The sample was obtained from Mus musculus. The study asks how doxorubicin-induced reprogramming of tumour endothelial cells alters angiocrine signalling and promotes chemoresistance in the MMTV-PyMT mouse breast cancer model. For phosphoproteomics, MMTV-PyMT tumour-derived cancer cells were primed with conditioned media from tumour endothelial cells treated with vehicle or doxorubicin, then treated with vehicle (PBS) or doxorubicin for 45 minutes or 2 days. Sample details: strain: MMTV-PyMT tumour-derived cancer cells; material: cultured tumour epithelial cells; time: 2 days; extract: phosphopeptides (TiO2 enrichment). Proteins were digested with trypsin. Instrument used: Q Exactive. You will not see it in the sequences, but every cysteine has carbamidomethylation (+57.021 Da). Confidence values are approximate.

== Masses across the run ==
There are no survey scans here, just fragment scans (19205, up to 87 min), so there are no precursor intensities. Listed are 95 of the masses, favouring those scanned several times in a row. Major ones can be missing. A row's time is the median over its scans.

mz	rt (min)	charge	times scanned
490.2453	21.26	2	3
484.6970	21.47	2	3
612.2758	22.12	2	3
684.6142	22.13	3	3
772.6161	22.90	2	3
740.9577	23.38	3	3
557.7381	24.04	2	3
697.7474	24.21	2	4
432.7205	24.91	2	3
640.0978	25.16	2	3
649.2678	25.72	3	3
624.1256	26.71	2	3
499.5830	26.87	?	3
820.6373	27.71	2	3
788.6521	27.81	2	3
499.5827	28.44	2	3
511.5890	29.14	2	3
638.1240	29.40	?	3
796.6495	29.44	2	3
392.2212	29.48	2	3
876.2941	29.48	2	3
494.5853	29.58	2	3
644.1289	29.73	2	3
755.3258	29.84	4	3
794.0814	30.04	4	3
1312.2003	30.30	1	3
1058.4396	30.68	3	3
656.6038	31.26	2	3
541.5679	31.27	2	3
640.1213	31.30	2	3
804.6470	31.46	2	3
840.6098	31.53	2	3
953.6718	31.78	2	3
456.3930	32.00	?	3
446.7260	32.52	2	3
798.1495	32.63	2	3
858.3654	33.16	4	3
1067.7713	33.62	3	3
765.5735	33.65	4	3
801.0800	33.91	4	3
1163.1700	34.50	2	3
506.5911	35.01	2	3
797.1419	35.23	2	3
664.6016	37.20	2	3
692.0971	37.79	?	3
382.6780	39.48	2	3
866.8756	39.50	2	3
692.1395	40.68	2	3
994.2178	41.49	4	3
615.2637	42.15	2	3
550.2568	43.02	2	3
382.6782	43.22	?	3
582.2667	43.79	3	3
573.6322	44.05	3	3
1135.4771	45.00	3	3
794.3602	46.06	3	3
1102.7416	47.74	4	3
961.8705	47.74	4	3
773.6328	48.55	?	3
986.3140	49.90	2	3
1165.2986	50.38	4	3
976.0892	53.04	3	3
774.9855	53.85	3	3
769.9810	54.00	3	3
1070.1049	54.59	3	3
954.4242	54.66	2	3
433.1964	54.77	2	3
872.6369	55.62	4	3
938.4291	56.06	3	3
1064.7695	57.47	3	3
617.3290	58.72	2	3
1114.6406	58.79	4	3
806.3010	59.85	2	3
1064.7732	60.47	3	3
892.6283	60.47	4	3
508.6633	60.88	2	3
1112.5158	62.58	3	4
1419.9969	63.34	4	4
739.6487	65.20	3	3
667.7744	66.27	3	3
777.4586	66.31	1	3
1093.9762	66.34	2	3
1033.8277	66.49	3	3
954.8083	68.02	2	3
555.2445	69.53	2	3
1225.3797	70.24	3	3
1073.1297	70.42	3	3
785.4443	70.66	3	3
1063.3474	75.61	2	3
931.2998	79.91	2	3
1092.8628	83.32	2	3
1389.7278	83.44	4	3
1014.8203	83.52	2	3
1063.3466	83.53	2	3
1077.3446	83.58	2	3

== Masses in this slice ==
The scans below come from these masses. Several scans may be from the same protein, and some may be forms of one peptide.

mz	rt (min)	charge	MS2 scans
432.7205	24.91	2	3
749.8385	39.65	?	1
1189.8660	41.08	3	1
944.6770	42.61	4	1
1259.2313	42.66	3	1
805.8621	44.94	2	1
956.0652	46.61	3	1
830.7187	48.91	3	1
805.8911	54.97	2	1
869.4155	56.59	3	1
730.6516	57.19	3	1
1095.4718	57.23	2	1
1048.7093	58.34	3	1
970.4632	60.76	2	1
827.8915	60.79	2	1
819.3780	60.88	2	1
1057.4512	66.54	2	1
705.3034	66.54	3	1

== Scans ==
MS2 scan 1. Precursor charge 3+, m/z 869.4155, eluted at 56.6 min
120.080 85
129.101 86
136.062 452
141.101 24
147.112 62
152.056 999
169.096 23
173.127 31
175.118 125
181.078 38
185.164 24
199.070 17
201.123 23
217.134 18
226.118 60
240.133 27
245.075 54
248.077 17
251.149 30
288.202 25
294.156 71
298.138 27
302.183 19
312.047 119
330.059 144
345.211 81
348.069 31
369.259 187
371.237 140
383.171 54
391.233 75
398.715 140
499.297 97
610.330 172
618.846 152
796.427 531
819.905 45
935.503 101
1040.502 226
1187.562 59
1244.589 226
Leading candidate: VLRPPGGGSNFS[Phospho]LGFDEPAEQPVR 85%; else none of these 15%
Fragment ions: immonium F at 120.080, int. PA-CO at 141.101, int. PA at 169.096, y1 at 175.118, a2 at 185.164, int. QP at 226.118, int. DE at 245.075, int. EPA at 298.138, b6-NH3++ at 302.183, b3 at 369.259, y3 at 371.237, y7++ at 398.715, y4 at 499.297, y5-H2O at 610.330, y7 at 796.427, b10 at 935.503, y9 at 1040.502, y10 at 1187.562, y11 at 1244.589

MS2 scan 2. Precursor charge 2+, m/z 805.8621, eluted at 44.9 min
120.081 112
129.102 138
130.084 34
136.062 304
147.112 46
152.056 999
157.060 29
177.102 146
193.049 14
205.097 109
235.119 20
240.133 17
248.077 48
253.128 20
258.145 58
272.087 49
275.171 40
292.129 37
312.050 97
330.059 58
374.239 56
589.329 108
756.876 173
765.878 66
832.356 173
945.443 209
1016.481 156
Leading candidate: GFSSDTALY[Phospho]SQVQK 98%
Fragment ions: immonium F at 120.081, y1-H2O at 129.102, y1-NH3 at 130.084, y1 at 147.112, a2 at 177.102, b2 at 205.097, y2-NH3 at 258.145, y2 at 275.171, b3 at 292.129, y3 at 374.239, y5 at 589.329, prec-H3PO4++ at 756.876, y6 at 832.356, y7 at 945.443, y8 at 1016.481

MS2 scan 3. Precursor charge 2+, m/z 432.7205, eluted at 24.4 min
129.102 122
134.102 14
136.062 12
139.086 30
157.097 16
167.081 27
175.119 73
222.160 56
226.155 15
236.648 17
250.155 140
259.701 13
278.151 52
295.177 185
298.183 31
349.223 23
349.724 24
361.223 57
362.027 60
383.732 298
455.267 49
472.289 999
Leading candidate: none found

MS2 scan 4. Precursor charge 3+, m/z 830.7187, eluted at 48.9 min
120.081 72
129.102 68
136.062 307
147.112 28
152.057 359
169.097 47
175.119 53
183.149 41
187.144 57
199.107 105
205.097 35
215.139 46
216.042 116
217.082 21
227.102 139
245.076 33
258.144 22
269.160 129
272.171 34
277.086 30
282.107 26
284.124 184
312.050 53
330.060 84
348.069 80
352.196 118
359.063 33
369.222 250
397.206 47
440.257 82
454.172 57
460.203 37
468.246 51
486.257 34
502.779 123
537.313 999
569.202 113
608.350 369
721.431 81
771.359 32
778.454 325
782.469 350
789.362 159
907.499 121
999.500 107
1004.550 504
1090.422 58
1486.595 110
Leading candidate: LTDSKEDPIY[Phospho]DEPEGLAPAPPR 99%
Fragment ions: int. AP at 169.097, y1 at 175.119, a2 at 187.144, int. EP-CO at 199.107, b2 at 215.139, immonium Y(ph) at 216.042, int. TD at 217.082, int. EP at 227.102, int. ED at 245.076, int. KE at 258.144, y5++ at 269.160, y2 at 272.171, int. PEG at 284.124, y3-NH3 at 352.196, int. Y[Phospho]D at 359.063, y3 at 369.222, int. PEGL at 397.206, y4 at 440.257, int. PIY[Phospho] at 454.172, int. DSKE at 460.203, int. PEGLA at 468.246, y10++ at 502.779, y5 at 537.313, int. DPIY[Phospho] at 569.202, y6 at 608.350, y7 at 721.431, y8 at 778.454, b7 at 789.362, y9 at 907.499, b9 at 999.500, y10 at 1004.550, b12 at 1486.595

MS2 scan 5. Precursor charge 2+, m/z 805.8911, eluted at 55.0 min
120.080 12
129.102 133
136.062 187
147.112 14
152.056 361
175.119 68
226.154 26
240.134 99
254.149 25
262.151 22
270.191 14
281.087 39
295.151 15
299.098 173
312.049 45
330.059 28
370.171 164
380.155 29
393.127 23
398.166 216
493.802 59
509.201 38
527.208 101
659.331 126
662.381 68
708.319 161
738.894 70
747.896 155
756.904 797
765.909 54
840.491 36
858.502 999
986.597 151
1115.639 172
Leading candidate: not identified

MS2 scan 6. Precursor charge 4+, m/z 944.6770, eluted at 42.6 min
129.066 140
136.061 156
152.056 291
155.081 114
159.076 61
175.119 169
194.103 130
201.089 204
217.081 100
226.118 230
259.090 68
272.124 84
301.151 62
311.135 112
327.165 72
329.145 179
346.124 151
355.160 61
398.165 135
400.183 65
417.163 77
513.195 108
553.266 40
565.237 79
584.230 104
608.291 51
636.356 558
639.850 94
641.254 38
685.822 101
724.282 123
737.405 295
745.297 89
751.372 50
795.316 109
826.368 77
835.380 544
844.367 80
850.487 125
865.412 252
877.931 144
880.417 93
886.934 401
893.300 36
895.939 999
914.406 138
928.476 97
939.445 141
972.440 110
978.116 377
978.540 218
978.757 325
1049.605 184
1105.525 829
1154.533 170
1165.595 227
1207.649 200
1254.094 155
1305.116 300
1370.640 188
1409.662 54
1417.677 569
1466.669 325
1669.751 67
Leading candidate: AGAEASEEVPQTSLS[Phospho]SARPGTPSDHQPQEATQFER 35%; else AGAEASEEVPQTSLSS[Phospho]ARPGTPSDHQPQEATQFER 30%; else AGAEASEEVPQTSLSSARPGT[Phospho]PSDHQPQEATQFER 15%; else AGAEASEEVPQTS[Phospho]LSSARPGTPSDHQPQEATQFER 5%; else none of these 15%
Fragment ions (first sequence): b2 at 129.066, int. PG at 155.081, int. AS at 159.076, y1 at 175.119, int. SE at 217.081, y3++ at 226.118, int. EE at 259.090, int. AEA at 272.124, a4 at 301.151, b4-H2O at 311.135, int. PQT at 327.165, b4 at 329.145, int. SEE at 346.124, int. PQE at 355.160, b5 at 400.183, int. EASE at 417.163, y9++ at 553.266, int. PSDHQ at 565.237, y10-H2O++ at 608.291, y11++ at 685.822, b8 at 745.297, y6 at 751.372, b9-H2O at 826.368, y14++ at 835.380, b9 at 844.367, y7 at 880.417, y16++ at 914.406, y26+++ at 978.116, y9 at 1105.525, b24-H3PO4++ at 1154.533, y24-H3PO4++ at 1305.116, b14 at 1370.640, y26-H3PO4++ at 1417.677, y26++ at 1466.669, y14 at 1669.751

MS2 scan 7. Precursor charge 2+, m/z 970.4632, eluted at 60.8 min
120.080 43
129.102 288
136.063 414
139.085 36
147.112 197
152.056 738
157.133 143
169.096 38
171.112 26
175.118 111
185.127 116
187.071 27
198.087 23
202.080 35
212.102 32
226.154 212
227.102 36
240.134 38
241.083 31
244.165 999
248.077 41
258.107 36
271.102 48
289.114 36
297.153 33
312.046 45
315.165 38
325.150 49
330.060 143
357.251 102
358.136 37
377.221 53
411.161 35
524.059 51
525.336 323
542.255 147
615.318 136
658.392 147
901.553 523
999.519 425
Leading candidate: ALS[Phospho]SGGSITSPPLS[Phospho]PALPK 35%; else ALSS[Phospho]GGSITSPPLS[Phospho]PALPK 25%; else ALSSGGS[Phospho]ITSPPLS[Phospho]PALPK 20%; else ALSSGGSITS[Phospho]PPLS[Phospho]PALPK 10%
Fragment ions (first sequence): y1-H2O at 129.102, y1 at 147.112, a2 at 157.133, int. PA at 169.096, b2 at 185.127, int. SGG at 202.080, y2-H2O at 226.154, y2 at 244.165, int. SGGS at 289.114, int. GGSI at 315.165, y3 at 357.251, y5 at 525.336, b7-H3PO4 at 542.255, y9-H3PO4 at 901.553, y9 at 999.519

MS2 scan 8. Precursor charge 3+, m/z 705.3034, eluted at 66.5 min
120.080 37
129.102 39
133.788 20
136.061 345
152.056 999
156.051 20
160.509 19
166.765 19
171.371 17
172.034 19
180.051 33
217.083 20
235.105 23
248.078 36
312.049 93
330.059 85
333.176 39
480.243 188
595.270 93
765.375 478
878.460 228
Leading candidate: IDS[Phospho]KDSTS[Phospho]ELLGLDFGEK 25%; else IDSKDS[Phospho]TS[Phospho]ELLGLDFGEK 20%; else IDS[Phospho]KDS[Phospho]TSELLGLDFGEK 20%; else IDS[Phospho]KDST[Phospho]SELLGLDFGEK 10%; else none of these 25%
Fragment ions (first sequence): immonium F at 120.080, y1-H2O at 129.102, y3 at 333.176, y4 at 480.243, y5 at 595.270, y7 at 765.375, y8 at 878.460

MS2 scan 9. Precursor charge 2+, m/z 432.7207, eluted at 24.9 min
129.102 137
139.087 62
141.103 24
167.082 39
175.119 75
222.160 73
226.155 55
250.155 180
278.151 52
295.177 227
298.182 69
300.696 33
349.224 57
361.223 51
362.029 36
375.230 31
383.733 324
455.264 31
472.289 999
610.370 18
Leading candidate: unknown

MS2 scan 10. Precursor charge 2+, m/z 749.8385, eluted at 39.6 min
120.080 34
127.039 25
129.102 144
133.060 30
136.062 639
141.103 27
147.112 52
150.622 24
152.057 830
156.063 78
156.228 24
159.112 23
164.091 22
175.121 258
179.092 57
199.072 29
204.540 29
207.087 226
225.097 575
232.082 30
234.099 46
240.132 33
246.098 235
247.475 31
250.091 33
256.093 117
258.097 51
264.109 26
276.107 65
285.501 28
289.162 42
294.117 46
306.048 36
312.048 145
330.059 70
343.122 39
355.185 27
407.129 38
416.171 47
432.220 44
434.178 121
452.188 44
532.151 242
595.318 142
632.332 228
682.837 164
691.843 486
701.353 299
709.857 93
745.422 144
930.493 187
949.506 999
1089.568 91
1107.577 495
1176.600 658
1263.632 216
Leading candidate: HSS[Phospho]GTPASVGSLYR 75%; else HSSGT[Phospho]PASVGSLYR 15%
Fragment ions (first sequence): y1 at 175.121, b2-H2O at 207.087, b2 at 225.097, b3-H3PO4 at 294.117, b5-H3PO4 at 452.188, b5-H2O at 532.151, y5 at 595.318, y9 at 949.506, y11-H2O at 1089.568, y11 at 1107.577, y12-H3PO4 at 1176.600, y13-H3PO4 at 1263.632

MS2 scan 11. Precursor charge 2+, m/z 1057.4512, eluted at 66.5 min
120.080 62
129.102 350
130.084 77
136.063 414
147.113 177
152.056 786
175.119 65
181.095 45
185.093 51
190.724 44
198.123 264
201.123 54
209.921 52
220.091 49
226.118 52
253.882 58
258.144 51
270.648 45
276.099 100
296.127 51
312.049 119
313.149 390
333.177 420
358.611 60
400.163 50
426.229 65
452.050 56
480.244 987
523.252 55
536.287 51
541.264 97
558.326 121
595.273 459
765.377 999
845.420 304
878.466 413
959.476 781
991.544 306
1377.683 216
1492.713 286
Leading candidate: IDS[Phospho]KDS[Phospho]TSELLGLDFGEK 40%; else IDS[Phospho]KDSTS[Phospho]ELLGLDFGEK 40%; else IDS[Phospho]KDST[Phospho]SELLGLDFGEK 15%
Fragment ions (first sequence): immonium F at 120.080, y1-H2O at 129.102, y1-NH3 at 130.084, y1 at 147.113, a2 at 201.123, y2-H2O at 258.144, y3 at 333.177, b4-H3PO4 at 426.229, y4 at 480.244, b5-H3PO4 at 541.264, y5 at 595.273, y7 at 765.377, y8 at 878.466, y9 at 991.544, y13-H3PO4 at 1377.683, y14-H3PO4 at 1492.713

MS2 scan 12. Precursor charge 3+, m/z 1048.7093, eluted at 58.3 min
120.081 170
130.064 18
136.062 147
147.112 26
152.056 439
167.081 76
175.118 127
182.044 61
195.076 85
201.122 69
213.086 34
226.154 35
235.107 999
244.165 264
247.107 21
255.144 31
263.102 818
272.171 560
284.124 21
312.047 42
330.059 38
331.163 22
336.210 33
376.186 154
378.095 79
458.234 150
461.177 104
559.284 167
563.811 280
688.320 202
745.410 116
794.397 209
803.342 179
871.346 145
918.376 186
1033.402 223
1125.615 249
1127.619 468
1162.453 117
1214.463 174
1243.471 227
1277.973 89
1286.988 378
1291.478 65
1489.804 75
Leading candidate: DFLS[Phospho]GPDYDHVTGS[Phospho]DSEEDDDETGEPR 25%; else DFLS[Phospho]GPDYDHVTGSDS[Phospho]EEDDDETGEPR 25%; else DFLS[Phospho]GPDYDHVT[Phospho]GSDSEEDDDETGEPR 10%; else DFLSGPDYDHVTGS[Phospho]DS[Phospho]EEDDDETGEPR 5%; else none of these 35%
Fragment ions (first sequence): immonium F at 120.081, y1 at 175.118, int. VT at 201.122, int. PD at 213.086, a2 at 235.107, y2-NH3 at 255.144, b2 at 263.102, y2 at 272.171, int. GEP at 284.124, b3 at 376.186, y4 at 458.234, y5 at 559.284, y6 at 688.320, y7 at 803.342, y8 at 918.376, y9 at 1033.402, y10 at 1162.453, y11 at 1291.478

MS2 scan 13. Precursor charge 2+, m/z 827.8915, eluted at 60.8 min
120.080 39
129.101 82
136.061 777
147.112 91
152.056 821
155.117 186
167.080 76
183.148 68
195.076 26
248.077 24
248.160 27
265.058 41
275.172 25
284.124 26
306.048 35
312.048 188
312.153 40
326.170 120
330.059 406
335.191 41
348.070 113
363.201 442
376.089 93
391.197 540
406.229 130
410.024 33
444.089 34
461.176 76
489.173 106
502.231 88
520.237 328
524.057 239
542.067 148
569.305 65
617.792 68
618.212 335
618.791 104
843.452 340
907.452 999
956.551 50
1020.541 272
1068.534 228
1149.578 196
Leading candidate: QPS[Phospho]IELPSM[Oxidation]AVASTK 99%
Fragment ions: y1-H2O at 129.101, y1 at 147.112, y2 at 248.160, y3 at 335.191, b3-NH3 at 376.089, y4 at 406.229, b4-NH3 at 489.173, int. PSM[Oxidation]AV at 502.231, b5-NH3 at 618.212, y9-CH4SO at 843.452, y9 at 907.452, y10 at 1020.541, y11 at 1149.578

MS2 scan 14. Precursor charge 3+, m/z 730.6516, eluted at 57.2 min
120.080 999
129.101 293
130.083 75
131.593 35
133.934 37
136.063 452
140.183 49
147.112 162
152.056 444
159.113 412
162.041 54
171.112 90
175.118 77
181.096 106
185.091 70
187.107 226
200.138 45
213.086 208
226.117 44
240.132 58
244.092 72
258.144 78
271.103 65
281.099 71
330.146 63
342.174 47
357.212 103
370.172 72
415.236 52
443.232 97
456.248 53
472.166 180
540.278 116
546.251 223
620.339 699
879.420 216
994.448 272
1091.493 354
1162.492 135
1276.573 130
Leading candidate: S[Phospho]NSVGIQDAFPDGSDPTFQK 60%; else SNS[Phospho]VGIQDAFPDGSDPTFQK 30%
Fragment ions (first sequence): immonium F at 120.080, y1-H2O at 129.101, y1 at 147.112, int. SV-CO at 159.113, int. GI at 171.112, int. PD-CO at 185.091, int. SV at 187.107, int. PD at 213.086, int. QD at 244.092, y2-NH3 at 258.144, b3-H3PO4 at 271.103, int. SVGI at 357.212, b4-H3PO4 at 370.172, int. PDGSD at 472.166, b6-H3PO4 at 540.278, y10++ at 546.251, y5 at 620.339, y8 at 879.420, y9 at 994.448, y10 at 1091.493

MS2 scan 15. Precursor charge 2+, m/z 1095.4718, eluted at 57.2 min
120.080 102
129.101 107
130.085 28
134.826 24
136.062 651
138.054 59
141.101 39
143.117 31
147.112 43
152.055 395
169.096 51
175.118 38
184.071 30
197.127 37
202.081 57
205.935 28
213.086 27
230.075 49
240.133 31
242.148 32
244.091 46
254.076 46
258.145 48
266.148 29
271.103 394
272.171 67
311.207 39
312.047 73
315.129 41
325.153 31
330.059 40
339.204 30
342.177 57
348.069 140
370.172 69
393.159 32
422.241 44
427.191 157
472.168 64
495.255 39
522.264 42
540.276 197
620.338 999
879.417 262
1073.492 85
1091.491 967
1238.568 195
Leading candidate: SNS[Phospho]VGIQDAFPDGSDPTFQK 85%; else S[Phospho]NSVGIQDAFPDGSDPTFQK 10%
Fragment ions (first sequence): immonium F at 120.080, y1-H2O at 129.101, y1-NH3 at 130.085, y1 at 147.112, b2-H2O at 184.071, b2 at 202.081, int. PD at 213.086, int. IQ at 242.148, int. QD at 244.091, y2-NH3 at 258.145, b3-H3PO4 at 271.103, int. QDA at 315.129, b4-H3PO4 at 370.172, y3 at 422.241, b5-H3PO4 at 427.191, int. PDGSD at 472.168, b6-H3PO4 at 540.276, y5 at 620.338, y8 at 879.417, y10-H2O at 1073.492, y10 at 1091.491, y11 at 1238.568

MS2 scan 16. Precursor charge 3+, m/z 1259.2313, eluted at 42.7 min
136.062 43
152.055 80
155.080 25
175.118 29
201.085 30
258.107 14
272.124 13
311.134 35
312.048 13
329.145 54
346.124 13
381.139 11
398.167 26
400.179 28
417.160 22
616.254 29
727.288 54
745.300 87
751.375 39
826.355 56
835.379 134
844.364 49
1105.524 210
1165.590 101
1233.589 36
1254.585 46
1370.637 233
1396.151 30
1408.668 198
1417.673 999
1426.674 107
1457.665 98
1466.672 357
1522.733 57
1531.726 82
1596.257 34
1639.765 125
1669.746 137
Leading candidate: AGAEASEEVPQTSLSSARPGT[Phospho]PSDHQPQEATQFER 45%; else AGAEASEEVPQTSLSS[Phospho]ARPGTPSDHQPQEATQFER 15%; else AGAEASEEVPQTS[Phospho]LSSARPGTPSDHQPQEATQFER 15%; else AGAEASEEVPQTSLS[Phospho]SARPGTPSDHQPQEATQFER 10%
Fragment ions (first sequence): int. PG at 155.080, y1 at 175.118, int. AE at 201.085, int. QE at 258.107, int. AEA at 272.124, b4-H2O at 311.134, b4 at 329.145, int. SEE at 346.124, b5 at 400.179, int. EASE at 417.160, b7 at 616.254, b8-H2O at 727.288, b8 at 745.300, y6 at 751.375, b9-H2O at 826.355, y14++ at 835.379, b9 at 844.364, y9 at 1105.524, y10 at 1233.589, y23-H3PO4++ at 1254.585, b14 at 1370.637, y26-H3PO4++ at 1417.673, b15 at 1457.665, y26++ at 1466.672, y28-H3PO4++ at 1531.726, y29-H3PO4++ at 1596.257, y30-H3PO4++ at 1639.765, y14 at 1669.746

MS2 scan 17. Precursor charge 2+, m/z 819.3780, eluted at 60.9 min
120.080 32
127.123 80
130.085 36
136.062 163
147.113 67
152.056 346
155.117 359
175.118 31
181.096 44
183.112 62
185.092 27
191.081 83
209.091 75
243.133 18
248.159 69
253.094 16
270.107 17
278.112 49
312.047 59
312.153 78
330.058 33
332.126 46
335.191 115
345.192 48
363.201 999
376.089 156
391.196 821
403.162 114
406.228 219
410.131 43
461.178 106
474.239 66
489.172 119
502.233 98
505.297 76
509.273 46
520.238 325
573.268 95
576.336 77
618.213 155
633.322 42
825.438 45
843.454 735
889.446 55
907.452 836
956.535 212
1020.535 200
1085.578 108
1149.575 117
Against scan 13, this peptide measures about 17.03 Da lighter. Shared peaks include scan 13's y1, y2, y3, y4, y9, y10 and y11.
Leading candidate: [Gln->pyro-Glu]-QPS[Phospho]IELPSM[Oxidation]AVASTK 99%
Fragment ions: y1-NH3 at 130.085, y1 at 147.113, a2 at 181.096, int. PS at 185.092, b2-H2O at 191.081, b2 at 209.091, int. IE at 243.133, y2 at 248.159, b3-H3PO4 at 278.112, int. PSM[Oxidation] at 332.126, y3 at 335.191, b3 at 376.089, b4-H3PO4 at 391.196, int. PSM[Oxidation]A at 403.162, y4 at 406.228, int. S[Phospho]IE at 410.131, a4 at 461.178, b4 at 489.172, int. PSM[Oxidation]AV at 502.233, y5 at 505.297, b5-H3PO4 at 520.238, int. PSM[Oxidation]AVA at 573.268, y6 at 576.336, b5 at 618.213, b6-H3PO4 at 633.322, y9-CH4SO at 843.454, y9-H2O at 889.446, y9 at 907.452, y10-CH4SO at 956.535, y10 at 1020.535, y11-CH4SO at 1085.578, y11 at 1149.575

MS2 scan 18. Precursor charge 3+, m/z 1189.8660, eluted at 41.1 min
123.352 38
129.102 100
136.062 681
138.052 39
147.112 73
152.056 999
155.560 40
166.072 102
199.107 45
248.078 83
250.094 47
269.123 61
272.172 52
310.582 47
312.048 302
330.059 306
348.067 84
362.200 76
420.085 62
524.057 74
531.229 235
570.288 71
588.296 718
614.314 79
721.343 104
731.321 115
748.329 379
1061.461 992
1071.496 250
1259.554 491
Leading candidate: KVEEGAEGDGVASNTQVQASALS[Phospho]PTPSECPESQK 75%; else KVEEGAEGDGVASNTQVQAS[Phospho]ALSPTPSECPESQK 5%; else none of these 20%
Fragment ions (first sequence): y1-H2O at 129.102, y1 at 147.112, int. PT at 199.107, y3 at 362.200, y9++ at 531.229, y5-H2O at 570.288, y5 at 588.296, b6 at 614.314, y13-H3PO4++ at 721.343, y6 at 748.329, y9 at 1061.461, b11 at 1071.496, y11 at 1259.554

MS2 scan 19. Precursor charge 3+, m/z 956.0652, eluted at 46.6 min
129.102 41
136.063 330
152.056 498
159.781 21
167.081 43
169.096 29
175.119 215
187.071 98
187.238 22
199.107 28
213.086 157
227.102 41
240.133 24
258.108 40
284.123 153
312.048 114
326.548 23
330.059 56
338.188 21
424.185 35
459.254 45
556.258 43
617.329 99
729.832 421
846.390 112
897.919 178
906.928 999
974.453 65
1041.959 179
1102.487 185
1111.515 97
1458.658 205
Leading candidate: unassigned

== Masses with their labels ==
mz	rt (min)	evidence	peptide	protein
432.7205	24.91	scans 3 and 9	no label	-
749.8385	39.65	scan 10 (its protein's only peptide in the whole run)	HSS[Phospho]GTPASVGSLYR (site uncertain)	Cbx8 (rests on one peptide)
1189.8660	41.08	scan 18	KVEEGAEGDGVASNTQVQASALS[Phospho]PTPSECPESQK (site uncertain)	Ogfr
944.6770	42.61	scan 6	AGAEASEEVPQTSLS[Phospho]SARPGTPSDHQPQEATQFER (site uncertain)	Gigyf2
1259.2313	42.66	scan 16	AGAEASEEVPQTSLSSARPGT[Phospho]PSDHQPQEATQFER (site uncertain)	Gigyf2
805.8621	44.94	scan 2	GFSSDTALY[Phospho]SQVQK	Dok1
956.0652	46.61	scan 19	no label	-
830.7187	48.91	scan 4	LTDSKEDPIY[Phospho]DEPEGLAPAPPR	Dok1
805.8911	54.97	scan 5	no label	-
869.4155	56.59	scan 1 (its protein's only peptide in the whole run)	VLRPPGGGSNFS[Phospho]LGFDEPAEQPVR	Jpt1 (rests on one peptide)
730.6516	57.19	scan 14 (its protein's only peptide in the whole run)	S[Phospho]NSVGIQDAFPDGSDPTFQK (site uncertain)	Arid1a (rests on one peptide)
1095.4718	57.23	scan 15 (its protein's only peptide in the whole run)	SNS[Phospho]VGIQDAFPDGSDPTFQK (site uncertain)	Arid1a (rests on one peptide)
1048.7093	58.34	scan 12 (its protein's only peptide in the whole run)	DFLS[Phospho]GPDYDHVTGS[Phospho]DSEEDDDETGEPR (only a guess)	Syde1, if the peptide is right (rests on one peptide)
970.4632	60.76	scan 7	ALS[Phospho]SGGSITSPPLS[Phospho]PALPK (site uncertain)	Gigyf2
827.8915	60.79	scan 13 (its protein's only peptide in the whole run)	QPS[Phospho]IELPSM[Oxidation]AVASTK	Lsp1 (rests on one peptide)
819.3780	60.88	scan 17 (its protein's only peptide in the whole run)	[Gln->pyro-Glu]-QPS[Phospho]IELPSM[Oxidation]AVASTK	Lsp1 (rests on one peptide)
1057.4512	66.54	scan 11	IDS[Phospho]KDS[Phospho]TSELLGLDFGEK (site uncertain)	Rps6kc1
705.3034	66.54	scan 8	IDS[Phospho]KDSTS[Phospho]ELLGLDFGEK (only a guess)	Rps6kc1, if the peptide is right

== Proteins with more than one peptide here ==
- Scans 2 and 4: 2 peptides of Docking protein 1 (Dok1, P97465). These scans cover residues 352-373 and 442-455 of its 482 residues.
- Scans 6, 7 and 16: 2 peptides of GRB10-interacting GYF protein 2 (Gigyf2, Q6Y7W8). These scans cover residues 17-35 and 363-397 of its 1291 residues.